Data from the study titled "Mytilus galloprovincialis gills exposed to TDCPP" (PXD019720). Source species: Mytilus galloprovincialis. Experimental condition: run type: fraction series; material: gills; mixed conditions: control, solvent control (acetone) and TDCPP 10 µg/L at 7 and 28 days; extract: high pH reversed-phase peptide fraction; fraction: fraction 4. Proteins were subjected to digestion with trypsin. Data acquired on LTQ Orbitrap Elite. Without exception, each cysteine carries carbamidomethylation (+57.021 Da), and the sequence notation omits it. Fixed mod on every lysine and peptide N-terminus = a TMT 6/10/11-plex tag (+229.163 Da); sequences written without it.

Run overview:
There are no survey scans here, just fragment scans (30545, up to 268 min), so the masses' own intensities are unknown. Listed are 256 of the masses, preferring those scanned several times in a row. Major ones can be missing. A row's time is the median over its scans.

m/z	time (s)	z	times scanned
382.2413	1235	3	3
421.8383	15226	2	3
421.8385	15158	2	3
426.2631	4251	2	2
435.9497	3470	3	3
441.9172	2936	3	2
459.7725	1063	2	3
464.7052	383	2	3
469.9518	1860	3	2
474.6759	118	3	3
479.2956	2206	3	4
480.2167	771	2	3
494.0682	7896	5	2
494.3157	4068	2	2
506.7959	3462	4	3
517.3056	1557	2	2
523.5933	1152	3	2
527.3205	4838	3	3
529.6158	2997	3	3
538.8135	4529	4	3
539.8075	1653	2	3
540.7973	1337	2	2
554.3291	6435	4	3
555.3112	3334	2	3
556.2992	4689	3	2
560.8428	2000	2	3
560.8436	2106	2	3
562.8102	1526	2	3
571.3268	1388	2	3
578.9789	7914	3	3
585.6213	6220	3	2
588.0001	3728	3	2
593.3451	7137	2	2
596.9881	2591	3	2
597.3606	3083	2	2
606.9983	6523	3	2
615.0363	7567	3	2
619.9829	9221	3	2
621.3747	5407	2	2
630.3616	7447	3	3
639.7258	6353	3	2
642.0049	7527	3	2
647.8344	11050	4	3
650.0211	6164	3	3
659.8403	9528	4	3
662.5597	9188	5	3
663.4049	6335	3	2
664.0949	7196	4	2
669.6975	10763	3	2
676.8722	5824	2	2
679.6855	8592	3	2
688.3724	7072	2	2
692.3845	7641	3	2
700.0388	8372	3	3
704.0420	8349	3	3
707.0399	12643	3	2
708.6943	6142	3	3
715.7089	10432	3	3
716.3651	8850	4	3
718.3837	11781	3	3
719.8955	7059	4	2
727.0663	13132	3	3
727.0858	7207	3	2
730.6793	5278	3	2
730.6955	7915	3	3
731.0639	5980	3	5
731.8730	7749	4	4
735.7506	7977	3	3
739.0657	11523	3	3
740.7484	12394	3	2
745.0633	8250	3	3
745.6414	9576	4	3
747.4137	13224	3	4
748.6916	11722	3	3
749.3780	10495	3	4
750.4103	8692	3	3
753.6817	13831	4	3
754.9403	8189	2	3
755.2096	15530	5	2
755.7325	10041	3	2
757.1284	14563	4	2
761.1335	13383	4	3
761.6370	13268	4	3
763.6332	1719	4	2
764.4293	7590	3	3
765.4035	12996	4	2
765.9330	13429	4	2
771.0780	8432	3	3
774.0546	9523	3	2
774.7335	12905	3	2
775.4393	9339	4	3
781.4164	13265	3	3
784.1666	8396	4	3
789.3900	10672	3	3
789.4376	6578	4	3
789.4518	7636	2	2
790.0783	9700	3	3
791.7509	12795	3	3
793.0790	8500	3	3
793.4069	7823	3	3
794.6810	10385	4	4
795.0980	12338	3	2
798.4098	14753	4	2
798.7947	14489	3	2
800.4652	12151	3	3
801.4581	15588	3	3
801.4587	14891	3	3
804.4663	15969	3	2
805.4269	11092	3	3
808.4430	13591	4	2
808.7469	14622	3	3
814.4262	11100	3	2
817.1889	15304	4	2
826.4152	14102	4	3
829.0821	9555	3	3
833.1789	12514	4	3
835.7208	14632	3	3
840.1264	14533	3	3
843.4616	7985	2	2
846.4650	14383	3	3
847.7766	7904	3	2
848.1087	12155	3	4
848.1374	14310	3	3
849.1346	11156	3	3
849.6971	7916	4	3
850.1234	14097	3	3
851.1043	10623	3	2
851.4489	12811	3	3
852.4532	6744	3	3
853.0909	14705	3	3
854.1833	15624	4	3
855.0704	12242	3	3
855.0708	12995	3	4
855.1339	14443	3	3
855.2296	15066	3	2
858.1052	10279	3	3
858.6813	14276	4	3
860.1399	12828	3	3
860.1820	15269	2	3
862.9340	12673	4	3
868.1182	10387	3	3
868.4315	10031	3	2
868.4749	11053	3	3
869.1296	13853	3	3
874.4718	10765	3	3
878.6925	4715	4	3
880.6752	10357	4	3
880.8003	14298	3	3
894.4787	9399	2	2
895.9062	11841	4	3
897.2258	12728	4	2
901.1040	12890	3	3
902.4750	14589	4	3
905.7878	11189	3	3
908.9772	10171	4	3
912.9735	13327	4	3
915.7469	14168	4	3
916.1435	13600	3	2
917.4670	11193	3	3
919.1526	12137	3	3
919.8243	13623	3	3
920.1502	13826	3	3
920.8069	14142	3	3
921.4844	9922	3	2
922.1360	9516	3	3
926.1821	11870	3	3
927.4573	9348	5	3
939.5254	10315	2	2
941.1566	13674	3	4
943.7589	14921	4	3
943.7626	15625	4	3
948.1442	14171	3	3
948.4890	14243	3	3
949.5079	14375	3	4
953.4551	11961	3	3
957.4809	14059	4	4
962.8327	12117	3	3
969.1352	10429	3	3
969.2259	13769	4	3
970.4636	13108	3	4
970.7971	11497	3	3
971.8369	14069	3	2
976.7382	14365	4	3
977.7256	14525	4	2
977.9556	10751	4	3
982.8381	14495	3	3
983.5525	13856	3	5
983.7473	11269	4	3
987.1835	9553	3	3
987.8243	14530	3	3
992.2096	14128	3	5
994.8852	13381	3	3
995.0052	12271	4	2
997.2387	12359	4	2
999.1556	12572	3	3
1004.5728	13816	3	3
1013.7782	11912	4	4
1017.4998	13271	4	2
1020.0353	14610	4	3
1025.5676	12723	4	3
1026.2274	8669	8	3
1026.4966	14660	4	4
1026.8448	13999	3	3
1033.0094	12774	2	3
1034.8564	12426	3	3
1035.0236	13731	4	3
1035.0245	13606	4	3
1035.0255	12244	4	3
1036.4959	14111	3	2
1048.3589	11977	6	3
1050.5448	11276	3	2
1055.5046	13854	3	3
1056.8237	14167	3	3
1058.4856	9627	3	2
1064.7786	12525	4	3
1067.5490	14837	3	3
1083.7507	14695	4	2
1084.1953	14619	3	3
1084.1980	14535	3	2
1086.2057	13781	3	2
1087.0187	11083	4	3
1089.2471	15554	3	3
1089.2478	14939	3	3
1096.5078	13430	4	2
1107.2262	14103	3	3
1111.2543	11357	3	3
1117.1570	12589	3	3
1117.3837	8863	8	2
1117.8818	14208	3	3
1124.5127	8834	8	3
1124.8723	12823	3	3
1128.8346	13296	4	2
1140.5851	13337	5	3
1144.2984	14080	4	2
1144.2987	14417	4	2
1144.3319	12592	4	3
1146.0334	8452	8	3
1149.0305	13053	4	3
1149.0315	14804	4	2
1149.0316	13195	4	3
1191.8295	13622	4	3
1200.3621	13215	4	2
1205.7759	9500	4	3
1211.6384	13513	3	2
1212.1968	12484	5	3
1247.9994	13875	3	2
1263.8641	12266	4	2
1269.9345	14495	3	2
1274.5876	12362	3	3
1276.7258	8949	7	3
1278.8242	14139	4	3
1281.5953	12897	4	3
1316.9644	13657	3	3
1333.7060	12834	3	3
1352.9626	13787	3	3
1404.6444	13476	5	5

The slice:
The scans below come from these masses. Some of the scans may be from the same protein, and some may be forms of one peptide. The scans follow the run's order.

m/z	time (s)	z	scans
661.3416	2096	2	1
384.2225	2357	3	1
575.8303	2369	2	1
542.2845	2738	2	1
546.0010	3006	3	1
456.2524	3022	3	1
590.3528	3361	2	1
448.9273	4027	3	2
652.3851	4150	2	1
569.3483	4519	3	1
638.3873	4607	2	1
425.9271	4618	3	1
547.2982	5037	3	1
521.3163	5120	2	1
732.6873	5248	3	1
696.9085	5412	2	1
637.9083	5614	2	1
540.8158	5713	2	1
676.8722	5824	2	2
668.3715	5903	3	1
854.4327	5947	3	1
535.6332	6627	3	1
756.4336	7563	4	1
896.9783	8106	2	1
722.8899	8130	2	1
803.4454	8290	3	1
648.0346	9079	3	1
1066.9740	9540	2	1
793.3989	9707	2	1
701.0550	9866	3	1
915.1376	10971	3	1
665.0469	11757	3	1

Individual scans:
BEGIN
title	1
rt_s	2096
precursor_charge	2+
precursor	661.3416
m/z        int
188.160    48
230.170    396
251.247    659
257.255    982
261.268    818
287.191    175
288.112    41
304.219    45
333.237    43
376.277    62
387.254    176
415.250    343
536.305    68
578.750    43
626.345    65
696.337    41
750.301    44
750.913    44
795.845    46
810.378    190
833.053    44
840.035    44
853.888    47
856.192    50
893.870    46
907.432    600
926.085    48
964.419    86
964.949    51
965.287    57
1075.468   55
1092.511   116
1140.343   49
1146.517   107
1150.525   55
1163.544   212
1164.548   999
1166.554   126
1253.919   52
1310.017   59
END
Ranked matches:
1. GQPNCCK: 99%
Source protein: Poly [ADP-ribose] polymerase (MGAL_10B083871, A0A8B6CDI4)
Peak identities: 907.432 is y5; 230.170 is cleaved tag; 415.250 is b2; 810.378 is y4; 387.254 is a2; 287.191 is b1; 536.305 is y2; 626.345 is b4; 376.277 is y1; 696.337 is y3

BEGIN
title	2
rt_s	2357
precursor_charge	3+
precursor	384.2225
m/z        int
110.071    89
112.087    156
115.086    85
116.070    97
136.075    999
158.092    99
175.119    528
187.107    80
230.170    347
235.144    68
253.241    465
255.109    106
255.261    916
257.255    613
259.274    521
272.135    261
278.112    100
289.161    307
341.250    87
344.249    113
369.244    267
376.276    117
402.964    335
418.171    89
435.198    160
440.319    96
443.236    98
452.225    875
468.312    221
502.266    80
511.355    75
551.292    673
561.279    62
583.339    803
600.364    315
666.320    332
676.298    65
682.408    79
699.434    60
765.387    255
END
Ranked matches:
1. RVDVYNR: 99%
Source protein: Fucolectin tachylectin-4 pentraxin-1 domain-containing protein (MGAL_10B059956, A0A8B6E4M4)
Peak identities: 136.075 is immonium Y; 452.225 is y3; 583.339 is b3-NH3; 551.292 is y4; 175.119 is y1; 230.170 is cleaved tag; 666.320 is y5; 600.364 is b3; 289.161 is y2; 272.135 is y2-NH3; 765.387 is y6; 468.312 is b2-NH3; 435.198 is y3-NH3; 112.087 is immonium R-NH3; 278.112 is int YN; 158.092 is y1-NH3; 682.408 is b4-NH3; 699.434 is b4

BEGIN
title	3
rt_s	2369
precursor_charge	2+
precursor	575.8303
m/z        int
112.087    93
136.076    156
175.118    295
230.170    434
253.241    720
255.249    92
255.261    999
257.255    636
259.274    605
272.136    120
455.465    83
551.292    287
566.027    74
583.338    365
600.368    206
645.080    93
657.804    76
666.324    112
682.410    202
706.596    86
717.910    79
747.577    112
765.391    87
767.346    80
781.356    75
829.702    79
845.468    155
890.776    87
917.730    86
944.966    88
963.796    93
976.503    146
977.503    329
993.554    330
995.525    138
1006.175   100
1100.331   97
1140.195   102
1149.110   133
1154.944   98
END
Same neutral mass as scan 2, in a different charge state and at about the same time. Recurring here: that scan's b3, y1, y4, y5 and y6.
Ranked matches:
1. RVDVYNR: 95%
Source protein: Fucolectin tachylectin-4 pentraxin-1 domain-containing protein (MGAL_10B059956, A0A8B6E4M4)
Peak identities: 230.170 is cleaved tag; 583.338 is b3-NH3; 175.118 is y1; 551.292 is y4; 600.368 is b3; 682.410 is b4-NH3; 136.076 is immonium Y; 845.468 is b5-NH3; 272.136 is y2-NH3; 666.324 is y5; 112.087 is immonium R-NH3; 765.391 is y6

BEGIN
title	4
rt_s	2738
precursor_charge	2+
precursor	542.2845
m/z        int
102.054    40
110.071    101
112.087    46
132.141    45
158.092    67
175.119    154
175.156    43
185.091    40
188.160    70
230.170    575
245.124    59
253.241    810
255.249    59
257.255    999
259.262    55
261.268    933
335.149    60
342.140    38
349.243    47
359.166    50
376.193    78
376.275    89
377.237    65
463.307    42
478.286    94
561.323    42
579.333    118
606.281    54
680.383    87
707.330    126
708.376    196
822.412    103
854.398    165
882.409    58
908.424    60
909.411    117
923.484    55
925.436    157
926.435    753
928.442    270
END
Ranked matches:
1. FTTENSR: 99%
Source protein: Poly [ADP-ribose] polymerase (MGAL_10B083871, A0A8B6CDI4)
Peak identities: 230.170 is cleaved tag; 708.376 is b4; 175.119 is y1; 707.330 is y6; 579.333 is b3; 822.412 is b5; 478.286 is b2; 680.383 is a4; 376.193 is y3; 158.092 is y1-NH3; 377.237 is b1; 245.124 is y2-NH3; 606.281 is y5; 359.166 is y3-NH3; 349.243 is a1; 112.087 is immonium R-NH3; 561.323 is b3-H2O; 102.054 is immonium E

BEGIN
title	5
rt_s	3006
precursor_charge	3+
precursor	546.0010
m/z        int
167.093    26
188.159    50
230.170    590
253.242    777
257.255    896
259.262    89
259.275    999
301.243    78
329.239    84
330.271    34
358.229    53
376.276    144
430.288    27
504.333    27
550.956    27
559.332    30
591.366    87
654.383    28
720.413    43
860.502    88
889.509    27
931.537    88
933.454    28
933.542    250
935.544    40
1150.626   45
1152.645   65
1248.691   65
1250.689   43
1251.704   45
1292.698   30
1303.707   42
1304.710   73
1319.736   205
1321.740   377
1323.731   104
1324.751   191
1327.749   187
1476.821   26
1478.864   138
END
Ranked matches:
1. VTEKESQK: 90%
Source protein: Band 7 domain-containing protein (MGAL_10B043190, A0A8B6GGD0)
Peak identities: 230.170 is cleaved tag; 376.276 is y1; 591.366 is y3; 329.239 is b1; 301.243 is a1; 720.413 is y4; 559.332 is b3; 654.383 is y7²⁺; 430.288 is b2; 504.333 is y2

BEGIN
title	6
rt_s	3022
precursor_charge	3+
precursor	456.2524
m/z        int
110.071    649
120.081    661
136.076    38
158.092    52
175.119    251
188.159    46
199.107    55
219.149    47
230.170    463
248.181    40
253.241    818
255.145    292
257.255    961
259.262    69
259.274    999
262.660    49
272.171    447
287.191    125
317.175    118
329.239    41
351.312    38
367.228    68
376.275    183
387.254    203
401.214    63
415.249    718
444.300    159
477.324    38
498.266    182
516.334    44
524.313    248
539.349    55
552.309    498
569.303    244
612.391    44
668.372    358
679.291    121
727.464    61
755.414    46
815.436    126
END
Ranked matches:
1. GQHFVAPEPR: 99%
Source protein: Uncharacterized protein (MGAL_10B051591, A0A8B6F5F5)
Peak identities: 415.249 is b2; 120.081 is immonium F; 110.071 is immonium H; 552.309 is b3; 230.170 is cleaved tag; 272.171 is y2; 668.372 is y6; 255.145 is y2-NH3; 175.119 is y1; 524.313 is a3; 569.303 is y5; 387.254 is a2; 498.266 is y4; 815.436 is y7; 287.191 is b1; 401.214 is y3; 158.092 is y1-NH3

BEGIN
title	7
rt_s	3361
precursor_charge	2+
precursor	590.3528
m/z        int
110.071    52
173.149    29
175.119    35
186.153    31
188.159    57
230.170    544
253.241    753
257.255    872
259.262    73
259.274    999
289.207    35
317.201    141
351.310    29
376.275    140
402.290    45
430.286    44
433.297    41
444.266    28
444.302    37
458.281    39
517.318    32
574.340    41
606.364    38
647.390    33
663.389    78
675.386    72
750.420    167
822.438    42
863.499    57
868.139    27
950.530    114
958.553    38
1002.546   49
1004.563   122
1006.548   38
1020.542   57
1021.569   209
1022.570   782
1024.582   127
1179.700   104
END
Ranked matches:
1. SISGTEK: 90%
Source protein: Uncharacterized protein (MGAL_10B087057, A0A8B6BJ66)
Peak identities: 230.170 is cleaved tag; 750.420 is y5; 317.201 is b1; 376.275 is y1; 1179.700 is precursor; 663.389 is y4; 675.386 is b5; 863.499 is y6; 402.290 is a2; 430.286 is b2; 574.340 is b4; 606.364 is y3; 289.207 is a1; 647.390 is a5; 517.318 is b3

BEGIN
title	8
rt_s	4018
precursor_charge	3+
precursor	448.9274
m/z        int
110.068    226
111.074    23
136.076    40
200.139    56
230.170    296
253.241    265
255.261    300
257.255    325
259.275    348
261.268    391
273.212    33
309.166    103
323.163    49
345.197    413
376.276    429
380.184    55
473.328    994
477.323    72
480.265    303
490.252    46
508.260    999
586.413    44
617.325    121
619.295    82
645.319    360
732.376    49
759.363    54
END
Ranked matches:
1. DYHNLPK: 99%
Source protein: B box-type domain-containing protein (MGAL_10B046561, A0A8B6DGF2)
Peak identities: 508.260 is b2; 473.328 is y2; 376.276 is y1; 345.197 is b1; 645.319 is b3; 480.265 is a2; 230.170 is cleaved tag; 617.325 is a3; 380.184 is b4²⁺; 759.363 is b4; 323.163 is b3²⁺; 490.252 is b2-H2O; 586.413 is y3; 136.076 is immonium Y

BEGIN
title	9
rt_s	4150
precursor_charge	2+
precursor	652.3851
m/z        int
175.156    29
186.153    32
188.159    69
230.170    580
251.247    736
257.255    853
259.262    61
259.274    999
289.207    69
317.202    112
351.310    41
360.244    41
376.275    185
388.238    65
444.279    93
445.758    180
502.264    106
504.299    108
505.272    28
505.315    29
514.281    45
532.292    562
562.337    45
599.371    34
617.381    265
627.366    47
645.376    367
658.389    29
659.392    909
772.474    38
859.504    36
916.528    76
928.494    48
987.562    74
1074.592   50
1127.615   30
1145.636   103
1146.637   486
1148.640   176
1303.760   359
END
Ranked matches:
1. SAGSIPGEK: 99%
Source protein: RHD domain-containing protein (MGAL_10B092256A, A0A8B6BWC1)
Peak identities: 659.392 is y4; 230.170 is cleaved tag; 532.292 is b4; 645.376 is b5; 1303.760 is precursor; 617.381 is a5; 376.275 is y1; 317.202 is b1; 504.299 is a4; 916.528 is y7; 987.562 is y8; 289.207 is a1; 388.238 is b2; 928.494 is b8; 627.366 is b5-H2O; 514.281 is b4-H2O; 562.337 is y3; 360.244 is a2; 772.474 is y5; 859.504 is y6; 505.315 is y2

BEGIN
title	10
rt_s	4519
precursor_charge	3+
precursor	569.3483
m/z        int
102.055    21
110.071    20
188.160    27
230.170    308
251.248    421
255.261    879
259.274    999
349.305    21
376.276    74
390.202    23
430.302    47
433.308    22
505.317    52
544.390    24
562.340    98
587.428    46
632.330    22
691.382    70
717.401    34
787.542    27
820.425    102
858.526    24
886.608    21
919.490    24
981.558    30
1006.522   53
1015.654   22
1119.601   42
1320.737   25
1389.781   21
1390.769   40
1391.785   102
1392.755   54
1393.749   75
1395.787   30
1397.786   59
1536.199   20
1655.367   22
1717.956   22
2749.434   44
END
Ranked matches:
1. KISVEEGEK: 99%
Source protein: rRNA 2'-O-methyltransferase fibrillarin (MGAL_10B073723, A0A8B6ENU1)
Peak identities: 230.170 is cleaved tag; 820.425 is y5; 562.340 is y3; 376.276 is y1; 691.382 is y4; 1006.522 is y7; 505.317 is y2; 587.428 is b1; 1119.601 is y8; 787.542 is b3; 919.490 is y6; 1015.654 is b5; 886.608 is b4; 102.055 is immonium E

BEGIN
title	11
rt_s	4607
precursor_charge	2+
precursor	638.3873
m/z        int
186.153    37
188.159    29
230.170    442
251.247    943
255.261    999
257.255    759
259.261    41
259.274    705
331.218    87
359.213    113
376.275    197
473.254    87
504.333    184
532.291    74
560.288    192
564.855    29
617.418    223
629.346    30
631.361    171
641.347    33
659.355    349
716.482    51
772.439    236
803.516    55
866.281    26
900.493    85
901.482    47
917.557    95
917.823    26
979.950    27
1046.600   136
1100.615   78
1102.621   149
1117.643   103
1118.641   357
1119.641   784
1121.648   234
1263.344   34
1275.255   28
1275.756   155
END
Ranked matches:
1. ENSVLQK: 99%
Source protein: Fucolectin tachylectin-4 pentraxin-1 domain-containing protein (MGAL_10B059956, A0A8B6E4M4)
Peak identities: 230.170 is cleaved tag; 659.355 is b4; 772.439 is b5; 617.418 is y3; 376.275 is y1; 560.288 is b3; 504.333 is y2; 631.361 is a4; 1275.756 is precursor; 359.213 is b1; 917.557 is y6; 331.218 is a1; 473.254 is b2; 900.493 is b6; 532.291 is a3; 803.516 is y5; 716.482 is y4; 641.347 is b4-H2O

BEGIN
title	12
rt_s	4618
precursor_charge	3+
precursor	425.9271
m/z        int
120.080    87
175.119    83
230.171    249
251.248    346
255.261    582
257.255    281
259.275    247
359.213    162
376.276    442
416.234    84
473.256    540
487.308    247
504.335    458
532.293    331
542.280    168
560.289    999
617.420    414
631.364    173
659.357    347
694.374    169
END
The same neutral mass as scan 11, at another charge and at about the same time. Recurring here: scan 11's b1, b2, b3, b4, y1, y2 and y3.
Ranked matches:
1. ENSVLQK: 99%
Source protein: Fucolectin tachylectin-4 pentraxin-1 domain-containing protein (MGAL_10B059956, A0A8B6E4M4)
Peak identities: 560.289 is b3; 473.256 is b2; 504.335 is y2; 376.276 is y1; 617.420 is y3; 659.357 is b4; 532.293 is a3; 230.171 is cleaved tag; 487.308 is y2-NH3; 631.364 is a4; 542.280 is b3-H2O; 359.213 is b1

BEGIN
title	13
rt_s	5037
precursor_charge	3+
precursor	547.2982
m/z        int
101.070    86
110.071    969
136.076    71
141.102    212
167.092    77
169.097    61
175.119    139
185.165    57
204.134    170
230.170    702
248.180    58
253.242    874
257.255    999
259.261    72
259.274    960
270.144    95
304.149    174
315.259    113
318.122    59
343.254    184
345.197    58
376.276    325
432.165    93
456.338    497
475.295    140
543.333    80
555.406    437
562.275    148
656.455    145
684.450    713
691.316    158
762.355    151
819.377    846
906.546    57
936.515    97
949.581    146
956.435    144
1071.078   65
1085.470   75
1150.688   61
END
Ranked matches:
1. ILVEHGAELNCR: 99%
Source protein: Serine/threonine-protein phosphatase 6 regulatory ankyrin repeat subunit A (MGAL_10B079087, A0A8B6F7G8)
Peak identities: 110.071 is immonium H; 819.377 is y7; 684.450 is b4; 230.170 is cleaved tag; 456.338 is b2; 555.406 is b3; 343.254 is b1; 691.316 is y5; 762.355 is y6; 562.275 is y4; 656.455 is a4; 956.435 is y8; 175.119 is y1; 315.259 is a1; 432.165 is y3-NH3; 1085.470 is y9; 318.122 is y2-NH3

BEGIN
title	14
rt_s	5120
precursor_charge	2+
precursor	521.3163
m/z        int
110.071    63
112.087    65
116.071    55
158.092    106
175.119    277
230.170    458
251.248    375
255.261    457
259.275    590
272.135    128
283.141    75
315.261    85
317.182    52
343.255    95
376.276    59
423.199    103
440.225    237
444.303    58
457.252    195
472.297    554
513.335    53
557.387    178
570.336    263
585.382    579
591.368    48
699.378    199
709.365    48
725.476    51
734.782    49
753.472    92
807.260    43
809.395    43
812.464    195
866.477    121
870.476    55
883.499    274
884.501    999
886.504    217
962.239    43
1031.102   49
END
Ranked matches:
1. IEIPANR: 80%
Source protein: Phenylalanyl-tRNA synthetase beta chain (MGAL_10B005185, A0A8B6HDM8), if the peptide is right
Peak identities: 585.382 is b3; 472.297 is b2; 230.170 is cleaved tag; 175.119 is y1; 570.336 is y5; 440.225 is y4-NH3; 699.378 is y6; 457.252 is y4; 557.387 is a3; 272.135 is y2-NH3; 158.092 is y1-NH3; 343.255 is b1; 753.472 is b5; 315.261 is a1; 283.141 is int PAN; 112.087 is immonium R-NH3; 444.303 is a2; 725.476 is a5

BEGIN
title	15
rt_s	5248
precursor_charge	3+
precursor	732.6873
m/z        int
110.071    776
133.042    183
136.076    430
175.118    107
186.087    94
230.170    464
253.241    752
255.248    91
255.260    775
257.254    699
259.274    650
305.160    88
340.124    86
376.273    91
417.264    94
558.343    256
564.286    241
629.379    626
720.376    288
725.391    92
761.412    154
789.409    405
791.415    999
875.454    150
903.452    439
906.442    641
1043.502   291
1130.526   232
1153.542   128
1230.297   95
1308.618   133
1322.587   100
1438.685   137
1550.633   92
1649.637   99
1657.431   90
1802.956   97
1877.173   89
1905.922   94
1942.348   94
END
Ranked matches:
1. NTIACNYSHDAGVGGQFR: 99%
Source protein: Uncharacterized protein (MGAL_10B014318, A0A8B6E2C5)
Peak identities: 791.415 is y8; 110.071 is immonium H; 906.442 is y9; 629.379 is b4; 230.170 is cleaved tag; 903.452 is b6; 136.076 is immonium Y; 789.409 is b5; 1043.502 is y10; 720.376 is y7; 558.343 is b3; 564.286 is y5; 1130.526 is y11; 133.042 is immonium C(cam); 761.412 is a5; 875.454 is a6; 1153.542 is b8; 175.118 is y1; 417.264 is a2; 186.087 is int GQ; 1550.633 is y14-NH3; 305.160 is y2-NH3; 340.124 is int SHD

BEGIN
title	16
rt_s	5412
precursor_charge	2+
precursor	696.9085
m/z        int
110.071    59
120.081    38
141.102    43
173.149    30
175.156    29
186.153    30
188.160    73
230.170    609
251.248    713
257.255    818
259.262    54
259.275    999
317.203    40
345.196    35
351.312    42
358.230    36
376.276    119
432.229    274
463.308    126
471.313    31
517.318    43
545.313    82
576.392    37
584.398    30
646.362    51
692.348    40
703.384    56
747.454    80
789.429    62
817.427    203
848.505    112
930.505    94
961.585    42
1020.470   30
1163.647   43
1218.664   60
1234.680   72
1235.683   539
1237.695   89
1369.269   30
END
Ranked matches:
1. SDITGNISK: 99%
Source protein: Glycolipid transfer protein domain-containing protein (MGAL_10B048672, A0A8B6DVV7)
Peak identities: 230.170 is cleaved tag; 432.229 is b2; 817.427 is b6; 463.308 is y2; 376.276 is y1; 848.505 is y6; 930.505 is b7; 545.313 is b3; 747.454 is y5; 789.429 is a6; 703.384 is b5; 646.362 is b4; 517.318 is a3; 961.585 is y7; 317.203 is b1; 576.392 is y3

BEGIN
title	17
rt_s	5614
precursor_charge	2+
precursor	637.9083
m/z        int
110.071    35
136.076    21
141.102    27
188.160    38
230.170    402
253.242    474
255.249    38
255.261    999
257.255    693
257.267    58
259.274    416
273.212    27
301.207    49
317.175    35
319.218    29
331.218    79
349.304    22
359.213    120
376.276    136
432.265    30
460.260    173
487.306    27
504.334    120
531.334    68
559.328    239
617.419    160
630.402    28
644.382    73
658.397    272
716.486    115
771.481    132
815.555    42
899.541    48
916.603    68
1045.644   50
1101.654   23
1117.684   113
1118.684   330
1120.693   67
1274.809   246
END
Ranked matches:
1. ETVVLQK: 95%
Source protein: Fucolectin tachylectin-4 pentraxin-1 domain-containing protein (MGAL_10B059956, A0A8B6E4M4)
Peak identities: 230.170 is cleaved tag; 658.397 is b4; 1274.809 is precursor; 559.328 is b3; 460.260 is b2; 617.419 is y3; 376.276 is y1; 771.481 is b5; 359.213 is b1; 504.334 is y2; 716.486 is y4; 331.218 is a1; 916.603 is y6; 531.334 is a3; 899.541 is b6; 815.555 is y5; 432.265 is a2; 630.402 is a4; 487.306 is y2-NH3

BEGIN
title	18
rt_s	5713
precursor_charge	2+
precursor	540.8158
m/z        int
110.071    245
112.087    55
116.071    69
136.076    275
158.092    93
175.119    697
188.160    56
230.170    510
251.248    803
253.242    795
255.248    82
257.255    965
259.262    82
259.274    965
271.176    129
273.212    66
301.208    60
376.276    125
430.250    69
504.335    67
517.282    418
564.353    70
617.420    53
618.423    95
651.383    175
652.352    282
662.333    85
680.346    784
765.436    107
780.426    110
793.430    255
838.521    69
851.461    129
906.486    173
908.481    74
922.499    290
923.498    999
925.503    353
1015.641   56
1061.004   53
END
Ranked matches:
1. AESYLLR: 90%
Source protein: Intraflagellar transport protein 172 (MGAL_10B000376, A0A8B6GRL5)
Peak identities: 680.346 is b4; 175.119 is y1; 230.170 is cleaved tag; 517.282 is b3; 652.352 is a4; 136.076 is immonium Y; 793.430 is b5; 651.383 is y5; 271.176 is y2-NH3; 780.426 is y6; 765.436 is a5; 158.092 is y1-NH3; 662.333 is b4-H2O; 564.353 is y4; 430.250 is b2; 273.212 is a1; 301.208 is b1; 112.087 is immonium R-NH3

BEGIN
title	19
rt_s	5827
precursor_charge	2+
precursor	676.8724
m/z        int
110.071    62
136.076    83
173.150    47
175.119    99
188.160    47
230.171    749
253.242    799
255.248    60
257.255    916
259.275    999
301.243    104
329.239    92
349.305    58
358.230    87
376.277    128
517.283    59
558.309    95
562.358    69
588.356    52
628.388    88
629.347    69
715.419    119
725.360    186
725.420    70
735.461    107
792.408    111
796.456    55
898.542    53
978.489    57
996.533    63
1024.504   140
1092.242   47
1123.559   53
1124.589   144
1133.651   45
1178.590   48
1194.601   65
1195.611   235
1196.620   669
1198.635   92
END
Ranked matches:
1. VIADSVSNYR: 90%
Source protein: Sulfotransferase domain-containing protein (MGAL_10B087387, A0A8B6FJM3)
Peak identities: 230.171 is cleaved tag; 725.360 is y6; 1024.504 is y9; 715.419 is b5; 301.243 is a1; 175.119 is y1; 329.239 is b1; 628.388 is b4; 136.076 is immonium Y

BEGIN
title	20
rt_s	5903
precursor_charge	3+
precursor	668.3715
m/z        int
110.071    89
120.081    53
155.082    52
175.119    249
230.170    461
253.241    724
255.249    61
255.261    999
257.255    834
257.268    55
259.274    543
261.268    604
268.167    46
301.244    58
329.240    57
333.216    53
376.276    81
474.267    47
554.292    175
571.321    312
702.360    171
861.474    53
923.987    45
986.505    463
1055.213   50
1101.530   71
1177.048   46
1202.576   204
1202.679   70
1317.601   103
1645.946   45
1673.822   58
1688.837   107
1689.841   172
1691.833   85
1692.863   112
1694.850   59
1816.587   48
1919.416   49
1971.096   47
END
Ranked matches:
1. VKDTDGQVMPGLER: 99%
Source protein: Mab-21-like nucleotidyltransferase domain-containing protein (MGAL_10B028545, A0A8B6GA12)
Peak identities: 986.505 is y9; 230.170 is cleaved tag; 571.321 is y5; 175.119 is y1; 1202.576 is y11; 554.292 is y5-NH3; 702.360 is y6; 1317.601 is y12; 1101.530 is y10; 1202.679 is b7; 301.244 is a1; 329.240 is b1; 474.267 is y4; 268.167 is int PGL

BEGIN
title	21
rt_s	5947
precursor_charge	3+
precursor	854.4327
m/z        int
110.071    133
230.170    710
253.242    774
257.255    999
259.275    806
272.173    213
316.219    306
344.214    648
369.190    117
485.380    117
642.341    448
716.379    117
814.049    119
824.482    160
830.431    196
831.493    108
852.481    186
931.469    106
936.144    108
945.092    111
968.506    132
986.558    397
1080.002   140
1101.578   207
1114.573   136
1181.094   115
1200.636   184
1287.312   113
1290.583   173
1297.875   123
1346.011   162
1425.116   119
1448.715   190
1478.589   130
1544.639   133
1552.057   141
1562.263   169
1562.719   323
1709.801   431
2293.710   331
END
Ranked matches:
1. NPNSPLFDSCVDNEKNPR: 99%
Source protein: Poly [ADP-ribose] polymerase (MGAL_10B083871, A0A8B6CDI4)
Peak identities: 230.170 is cleaved tag; 344.214 is b1; 642.341 is b4; 1709.801 is y12; 986.558 is y6; 1562.719 is y11; 316.219 is a1; 272.173 is y2; 1101.578 is y7; 852.481 is b6; 1200.636 is y8; 824.482 is a6; 1114.573 is b8; 716.379 is int DNEK; 369.190 is y3-NH3

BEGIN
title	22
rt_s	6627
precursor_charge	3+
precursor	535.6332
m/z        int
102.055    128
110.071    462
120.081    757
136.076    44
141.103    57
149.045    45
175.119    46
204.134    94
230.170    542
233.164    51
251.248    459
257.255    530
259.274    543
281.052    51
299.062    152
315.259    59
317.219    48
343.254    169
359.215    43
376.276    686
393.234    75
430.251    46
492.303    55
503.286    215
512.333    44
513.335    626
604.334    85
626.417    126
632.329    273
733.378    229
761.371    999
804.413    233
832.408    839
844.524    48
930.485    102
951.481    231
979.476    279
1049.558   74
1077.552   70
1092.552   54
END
Ranked matches:
1. ICEEAFIHK: 99%
Source protein: 2-oxoglutarate dehydrogenase, mitochondrial (MGAL_10B090584, A0A8B6D0A9)
Peak identities: 761.371 is b4; 832.408 is b5; 120.081 is immonium F; 376.276 is y1; 513.335 is y2; 230.170 is cleaved tag; 110.071 is immonium H; 979.476 is b6; 632.329 is b3; 804.413 is a5; 951.481 is a6; 733.378 is a4; 503.286 is b2; 343.254 is b1; 102.055 is immonium E; 626.417 is y3; 604.334 is a3; 315.259 is a1; 1092.552 is b7; 844.524 is y5

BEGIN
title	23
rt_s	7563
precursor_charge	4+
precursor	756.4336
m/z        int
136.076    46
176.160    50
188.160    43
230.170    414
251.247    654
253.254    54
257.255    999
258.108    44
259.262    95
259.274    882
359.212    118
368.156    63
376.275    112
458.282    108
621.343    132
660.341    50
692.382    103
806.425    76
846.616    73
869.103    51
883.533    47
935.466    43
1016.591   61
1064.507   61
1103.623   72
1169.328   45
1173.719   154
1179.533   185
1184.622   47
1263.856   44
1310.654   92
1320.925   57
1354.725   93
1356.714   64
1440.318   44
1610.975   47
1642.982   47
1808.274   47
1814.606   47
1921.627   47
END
Ranked matches:
1. EVYANEEDLKLSPDDKLK: 99%
Source protein: Microsomal glutathione S-transferase 1 (MGAL_10B030727, A0A8B6GIY6)
Peak identities: 230.170 is cleaved tag; 1179.533 is b8; 1173.719 is y6; 621.343 is b3; 359.212 is b1; 376.275 is y1; 458.282 is b2; 692.382 is b4; 806.425 is b5; 846.616 is y3; 1064.507 is b7; 136.076 is immonium Y; 935.466 is b6

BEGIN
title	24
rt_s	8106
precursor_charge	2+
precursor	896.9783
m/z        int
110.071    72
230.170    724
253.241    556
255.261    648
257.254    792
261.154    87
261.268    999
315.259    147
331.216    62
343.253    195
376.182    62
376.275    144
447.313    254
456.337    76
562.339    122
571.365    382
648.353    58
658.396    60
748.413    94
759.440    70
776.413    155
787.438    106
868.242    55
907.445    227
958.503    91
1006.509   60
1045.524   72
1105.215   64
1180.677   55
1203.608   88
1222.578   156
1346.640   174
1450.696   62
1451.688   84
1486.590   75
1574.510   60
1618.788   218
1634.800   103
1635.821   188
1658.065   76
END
Ranked matches:
1. LLDSENGSWDAK: 99%
Source protein: Uncharacterized protein (MGAL_10B083560, A0A8B6CHE2)
Peak identities: 230.170 is cleaved tag; 571.365 is b3; 447.313 is y2; 343.253 is b1; 1346.640 is b10; 1222.578 is y9; 315.259 is a1; 376.275 is y1; 562.339 is y3; 787.438 is b5; 748.413 is y4; 958.503 is b7; 1451.688 is y11 isotope; 456.337 is b2; 759.440 is a5; 1450.696 is y11; 658.396 is b4; 1006.509 is y7

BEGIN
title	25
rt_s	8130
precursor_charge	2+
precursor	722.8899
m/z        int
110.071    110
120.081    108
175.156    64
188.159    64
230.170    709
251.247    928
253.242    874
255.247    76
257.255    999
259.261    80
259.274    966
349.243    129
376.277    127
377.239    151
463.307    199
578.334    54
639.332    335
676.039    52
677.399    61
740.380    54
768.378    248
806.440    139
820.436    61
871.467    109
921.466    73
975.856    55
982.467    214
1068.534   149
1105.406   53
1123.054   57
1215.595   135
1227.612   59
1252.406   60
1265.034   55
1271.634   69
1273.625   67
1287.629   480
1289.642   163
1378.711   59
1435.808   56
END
Ranked matches:
1. FFDEVDSK: 99%
Source protein: Acyl-CoA dehydrogenase family member 9 (MGAL_10B005387, A0A8B6GUY1)
Peak identities: 230.170 is cleaved tag; 639.332 is b3; 768.378 is b4; 982.467 is b6; 463.307 is y2; 377.239 is b1; 1068.534 is y7; 806.440 is y5; 349.243 is a1; 376.277 is y1; 120.081 is immonium F; 921.466 is y6; 677.399 is y4; 578.334 is y3; 740.380 is a4

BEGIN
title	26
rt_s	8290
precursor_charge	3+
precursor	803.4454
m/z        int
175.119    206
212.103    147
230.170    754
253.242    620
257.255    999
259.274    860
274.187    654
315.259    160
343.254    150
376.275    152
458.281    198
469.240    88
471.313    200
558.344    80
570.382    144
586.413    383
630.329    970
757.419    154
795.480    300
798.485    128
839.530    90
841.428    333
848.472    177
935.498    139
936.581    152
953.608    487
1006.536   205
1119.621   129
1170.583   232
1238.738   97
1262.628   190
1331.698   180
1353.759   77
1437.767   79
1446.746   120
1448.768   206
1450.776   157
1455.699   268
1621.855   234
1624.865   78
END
Ranked matches:
1. LDGDPNITDLGDPNRPLK: 99%
Source protein: Mitochondria-eating protein C-terminal domain-containing protein (MGAL_10B052415, A0A8B6DQT5)
Peak identities: 630.329 is b4; 230.170 is cleaved tag; 953.608 is y6; 586.413 is y3; 841.428 is b6; 1170.583 is b9; 458.281 is b2; 315.259 is a1; 936.581 is y6-NH3; 376.275 is y1; 343.254 is b1; 1238.738 is y9; 839.530 is y5-NH3; 1353.759 is y10

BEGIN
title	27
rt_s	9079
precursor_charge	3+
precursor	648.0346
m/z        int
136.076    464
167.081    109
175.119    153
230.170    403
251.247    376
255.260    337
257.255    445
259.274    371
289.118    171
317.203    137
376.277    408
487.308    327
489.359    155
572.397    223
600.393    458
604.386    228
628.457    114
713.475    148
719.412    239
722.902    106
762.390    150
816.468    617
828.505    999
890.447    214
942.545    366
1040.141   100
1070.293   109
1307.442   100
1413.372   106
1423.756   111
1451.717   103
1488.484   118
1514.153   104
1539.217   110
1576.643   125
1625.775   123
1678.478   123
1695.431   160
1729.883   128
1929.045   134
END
Ranked matches:
1. SLGLLDNPSPDDIK: 99%
Source protein: RHD domain-containing protein (MGAL_10B092256A, A0A8B6BWC1)
Peak identities: 828.505 is b6; 816.468 is y5; 600.393 is b4; 376.277 is y1; 230.170 is cleaved tag; 942.545 is b7; 487.308 is b3; 719.412 is y4; 604.386 is y3; 572.397 is a4; 489.359 is y2; 713.475 is b5; 317.203 is b1

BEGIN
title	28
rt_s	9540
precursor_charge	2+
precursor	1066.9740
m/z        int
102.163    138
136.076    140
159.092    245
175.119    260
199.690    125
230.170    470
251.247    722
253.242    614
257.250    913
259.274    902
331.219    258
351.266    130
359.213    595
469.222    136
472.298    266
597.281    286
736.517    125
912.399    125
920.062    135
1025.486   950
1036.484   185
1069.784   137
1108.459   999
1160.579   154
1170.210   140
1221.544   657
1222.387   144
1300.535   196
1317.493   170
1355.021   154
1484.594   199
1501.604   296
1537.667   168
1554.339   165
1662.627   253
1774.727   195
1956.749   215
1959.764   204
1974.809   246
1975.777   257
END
Ranked matches:
1. ELCNSCDLWEQMYR: 99%
Source protein: F-box protein 36 (MGAL_10B004627, A0A8B6GJP2)
Peak identities: 1108.459 is b7; 1025.486 is y7; 1221.544 is b8; 359.213 is b1; 230.170 is cleaved tag; 1501.604 is y11; 597.281 is y4; 472.298 is b2; 175.119 is y1; 331.219 is a1; 159.092 is immonium W; 1484.594 is y11-NH3; 1300.535 is y9; 1774.727 is y13; 136.076 is immonium Y; 469.222 is y3; 912.399 is y6

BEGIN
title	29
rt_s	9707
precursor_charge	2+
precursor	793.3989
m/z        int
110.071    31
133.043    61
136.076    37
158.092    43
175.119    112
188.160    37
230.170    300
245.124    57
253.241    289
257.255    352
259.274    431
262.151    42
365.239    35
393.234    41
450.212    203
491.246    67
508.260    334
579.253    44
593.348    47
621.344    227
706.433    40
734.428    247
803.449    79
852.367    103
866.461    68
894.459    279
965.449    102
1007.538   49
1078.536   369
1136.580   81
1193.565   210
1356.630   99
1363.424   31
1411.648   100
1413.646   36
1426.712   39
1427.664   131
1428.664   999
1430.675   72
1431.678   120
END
Ranked matches:
1. YDLLCIEGMSR: 99%
Source protein: Phenylalanyl-tRNA synthetase beta chain (MGAL_10B005185, A0A8B6HDM8)
Peak identities: 1078.536 is y9; 508.260 is b2; 230.170 is cleaved tag; 894.459 is b5; 734.428 is b4; 621.344 is b3; 1193.565 is y10; 450.212 is y4; 175.119 is y1; 852.367 is y7; 965.449 is y8; 1136.580 is b7; 866.461 is a5; 133.043 is immonium C(cam); 245.124 is y2-NH3; 1007.538 is b6; 593.348 is a3; 579.253 is y5; 158.092 is y1-NH3; 262.151 is y2; 393.234 is b1; 706.433 is a4; 136.076 is immonium Y; 365.239 is a1

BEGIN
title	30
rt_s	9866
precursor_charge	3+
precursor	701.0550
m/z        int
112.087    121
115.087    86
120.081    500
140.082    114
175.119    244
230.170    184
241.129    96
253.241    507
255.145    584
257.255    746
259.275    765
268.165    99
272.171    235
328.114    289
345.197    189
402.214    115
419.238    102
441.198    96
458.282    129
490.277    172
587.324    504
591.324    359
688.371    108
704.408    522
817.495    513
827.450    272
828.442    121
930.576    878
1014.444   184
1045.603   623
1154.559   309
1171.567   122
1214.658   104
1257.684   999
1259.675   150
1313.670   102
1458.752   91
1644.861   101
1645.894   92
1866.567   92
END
Ranked matches:
1. DLETRPDDIILTAFPR: 99%
Source protein: Sulfotransferase domain-containing protein (MGAL_10B087387, A0A8B6FJM3)
Peak identities: 1257.684 is y11; 930.576 is y8; 1045.603 is y9; 255.145 is y2-NH3; 704.408 is y6; 817.495 is y7; 587.324 is b3; 120.081 is immonium F; 591.324 is y5; 1154.559 is b8-NH3; 328.114 is int PDD; 827.450 is b5-NH3; 175.119 is y1; 272.171 is y2; 345.197 is b1; 230.170 is cleaved tag; 490.277 is y4; 458.282 is b2; 112.087 is immonium R-NH3; 402.214 is y3-NH3; 688.371 is b4; 419.238 is y3; 441.198 is int PDDI

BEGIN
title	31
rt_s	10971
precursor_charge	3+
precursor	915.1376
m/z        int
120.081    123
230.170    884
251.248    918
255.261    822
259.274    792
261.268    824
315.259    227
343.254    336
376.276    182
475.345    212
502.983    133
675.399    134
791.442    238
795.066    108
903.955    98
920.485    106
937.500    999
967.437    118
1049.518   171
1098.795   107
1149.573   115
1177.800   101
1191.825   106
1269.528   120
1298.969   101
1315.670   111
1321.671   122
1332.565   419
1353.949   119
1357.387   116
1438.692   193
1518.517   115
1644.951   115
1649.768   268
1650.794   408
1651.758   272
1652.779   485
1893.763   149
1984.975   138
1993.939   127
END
Ranked matches:
1. IFGQFDPDLERFEEGSGDVK: 90%
Source protein: 2-oxoglutarate dehydrogenase, mitochondrial (MGAL_10B090584, A0A8B6D0A9)
Peak identities: 937.500 is b6; 230.170 is cleaved tag; 343.254 is b1; 791.442 is y6; 315.259 is a1; 475.345 is y2; 376.276 is y1; 1049.518 is y8; 675.399 is b4; 120.081 is immonium F; 1149.573 is b8; 920.485 is y7; 903.955 is y14²⁺

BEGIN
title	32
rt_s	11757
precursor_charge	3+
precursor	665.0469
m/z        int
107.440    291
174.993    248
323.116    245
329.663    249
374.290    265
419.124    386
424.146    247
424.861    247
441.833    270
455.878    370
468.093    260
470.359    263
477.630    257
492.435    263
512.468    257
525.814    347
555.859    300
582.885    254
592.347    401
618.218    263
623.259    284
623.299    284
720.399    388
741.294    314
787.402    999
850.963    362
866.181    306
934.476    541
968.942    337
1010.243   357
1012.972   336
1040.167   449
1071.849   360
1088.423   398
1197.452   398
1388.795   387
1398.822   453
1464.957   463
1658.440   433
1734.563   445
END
Ranked matches:
1. EAEEVFLLIQSEK: 60%
Source protein: Intraflagellar transport protein 56 (MGAL_10B033604, A0A8B6C9P1), if the peptide is right
Peak identities: 787.402 is b5; 934.476 is b6; 592.347 is y3; 720.399 is y4

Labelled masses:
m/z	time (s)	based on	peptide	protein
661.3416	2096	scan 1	GQPNCCK	Poly [ADP-ribose] polymerase (A0A8B6CDI4)
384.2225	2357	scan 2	RVDVYNR	Fucolectin tachylectin-4 pentraxin-1 domain-containing protein (A0A8B6E4M4)
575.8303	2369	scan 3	RVDVYNR	Fucolectin tachylectin-4 pentraxin-1 domain-containing protein (A0A8B6E4M4)
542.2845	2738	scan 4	FTTENSR	Poly [ADP-ribose] polymerase (A0A8B6CDI4)
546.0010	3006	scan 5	VTEKESQK	Band 7 domain-containing protein (A0A8B6GGD0)
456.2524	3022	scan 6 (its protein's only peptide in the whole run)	GQHFVAPEPR	Uncharacterized protein (A0A8B6F5F5) (rests on one peptide)
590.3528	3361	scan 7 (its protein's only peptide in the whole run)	SISGTEK	Uncharacterized protein (A0A8B6BJ66) (rests on one peptide)
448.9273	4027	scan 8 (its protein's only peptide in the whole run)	DYHNLPK	B box-type domain-containing protein (A0A8B6DGF2) (rests on one peptide)
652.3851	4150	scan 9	SAGSIPGEK	RHD domain-containing protein (A0A8B6BWC1)
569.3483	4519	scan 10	KISVEEGEK	rRNA 2'-O-methyltransferase fibrillarin (A0A8B6ENU1)
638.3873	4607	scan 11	ENSVLQK	Fucolectin tachylectin-4 pentraxin-1 domain-containing protein (A0A8B6E4M4)
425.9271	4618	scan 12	ENSVLQK	Fucolectin tachylectin-4 pentraxin-1 domain-containing protein (A0A8B6E4M4)
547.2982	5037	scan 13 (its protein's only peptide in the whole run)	ILVEHGAELNCR	Serine/threonine-protein phosphatase 6 regulatory ankyrin repeat subunit A (A0A8B6F7G8) (rests on one peptide)
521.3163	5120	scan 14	IEIPANR (uncertain)	Phenylalanyl-tRNA synthetase beta chain (A0A8B6HDM8), if the peptide is right
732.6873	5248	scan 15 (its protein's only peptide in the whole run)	NTIACNYSHDAGVGGQFR	Uncharacterized protein (A0A8B6E2C5) (rests on one peptide)
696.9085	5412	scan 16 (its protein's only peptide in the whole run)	SDITGNISK	Glycolipid transfer protein domain-containing protein (A0A8B6DVV7) (rests on one peptide)
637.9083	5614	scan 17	ETVVLQK	Fucolectin tachylectin-4 pentraxin-1 domain-containing protein (A0A8B6E4M4)
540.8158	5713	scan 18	AESYLLR	Intraflagellar transport protein 172 (A0A8B6GRL5)
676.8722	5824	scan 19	VIADSVSNYR	Sulfotransferase domain-containing protein (A0A8B6FJM3)
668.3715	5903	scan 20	VKDTDGQVMPGLER	Mab-21-like nucleotidyltransferase domain-containing protein (A0A8B6GA12)
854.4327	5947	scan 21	NPNSPLFDSCVDNEKNPR	Poly [ADP-ribose] polymerase (A0A8B6CDI4)
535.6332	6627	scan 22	ICEEAFIHK	2-oxoglutarate dehydrogenase, mitochondrial (A0A8B6D0A9)
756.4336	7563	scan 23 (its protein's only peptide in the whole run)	EVYANEEDLKLSPDDKLK	Microsomal glutathione S-transferase 1 (A0A8B6GIY6) (rests on one peptide)
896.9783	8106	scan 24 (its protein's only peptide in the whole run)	LLDSENGSWDAK	Uncharacterized protein (A0A8B6CHE2) (rests on one peptide)
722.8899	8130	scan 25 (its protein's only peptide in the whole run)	FFDEVDSK	Acyl-CoA dehydrogenase family member 9 (A0A8B6GUY1) (rests on one peptide)
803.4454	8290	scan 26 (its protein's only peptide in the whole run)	LDGDPNITDLGDPNRPLK	Mitochondria-eating protein C-terminal domain-containing protein (A0A8B6DQT5) (rests on one peptide)
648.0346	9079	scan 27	SLGLLDNPSPDDIK	RHD domain-containing protein (A0A8B6BWC1)
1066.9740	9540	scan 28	ELCNSCDLWEQMYR	F-box protein 36 (A0A8B6GJP2)
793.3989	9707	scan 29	YDLLCIEGMSR	Phenylalanyl-tRNA synthetase beta chain (A0A8B6HDM8)
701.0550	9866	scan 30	DLETRPDDIILTAFPR	Sulfotransferase domain-containing protein (A0A8B6FJM3)
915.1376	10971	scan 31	IFGQFDPDLERFEEGSGDVK	2-oxoglutarate dehydrogenase, mitochondrial (A0A8B6D0A9)
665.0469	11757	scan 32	EAEEVFLLIQSEK (uncertain)	Intraflagellar transport protein 56 (A0A8B6C9P1), if the peptide is right

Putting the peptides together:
- Scans 1, 4 and 21: 3 peptides of Poly [ADP-ribose] polymerase (MGAL_10B083871, A0A8B6CDI4). These scans cover residues 566-572, 617-623 and 976-993 of its 1012 residues.
- Scans 2, 3, 11, 12 and 17: 3 peptides of Fucolectin tachylectin-4 pentraxin-1 domain-containing protein (MGAL_10B059956, A0A8B6E4M4). These scans cover residues 50-63 and 143-149 of its 171 residues.
- Scans 9 and 27: 2 peptides of RHD domain-containing protein (MGAL_10B092256A, A0A8B6BWC1). These scans cover residues 152-160 and 428-441 of its 634 residues.
- Scans 19 and 30: 2 peptides of Sulfotransferase domain-containing protein (MGAL_10B087387, A0A8B6FJM3). These scans cover residues 42-57 and 251-260 of its 298 residues.
- Scans 22 and 31: 2 peptides of 2-oxoglutarate dehydrogenase, mitochondrial (MGAL_10B090584, A0A8B6D0A9). These scans cover residues 304-323 and 540-548 of its 995 residues.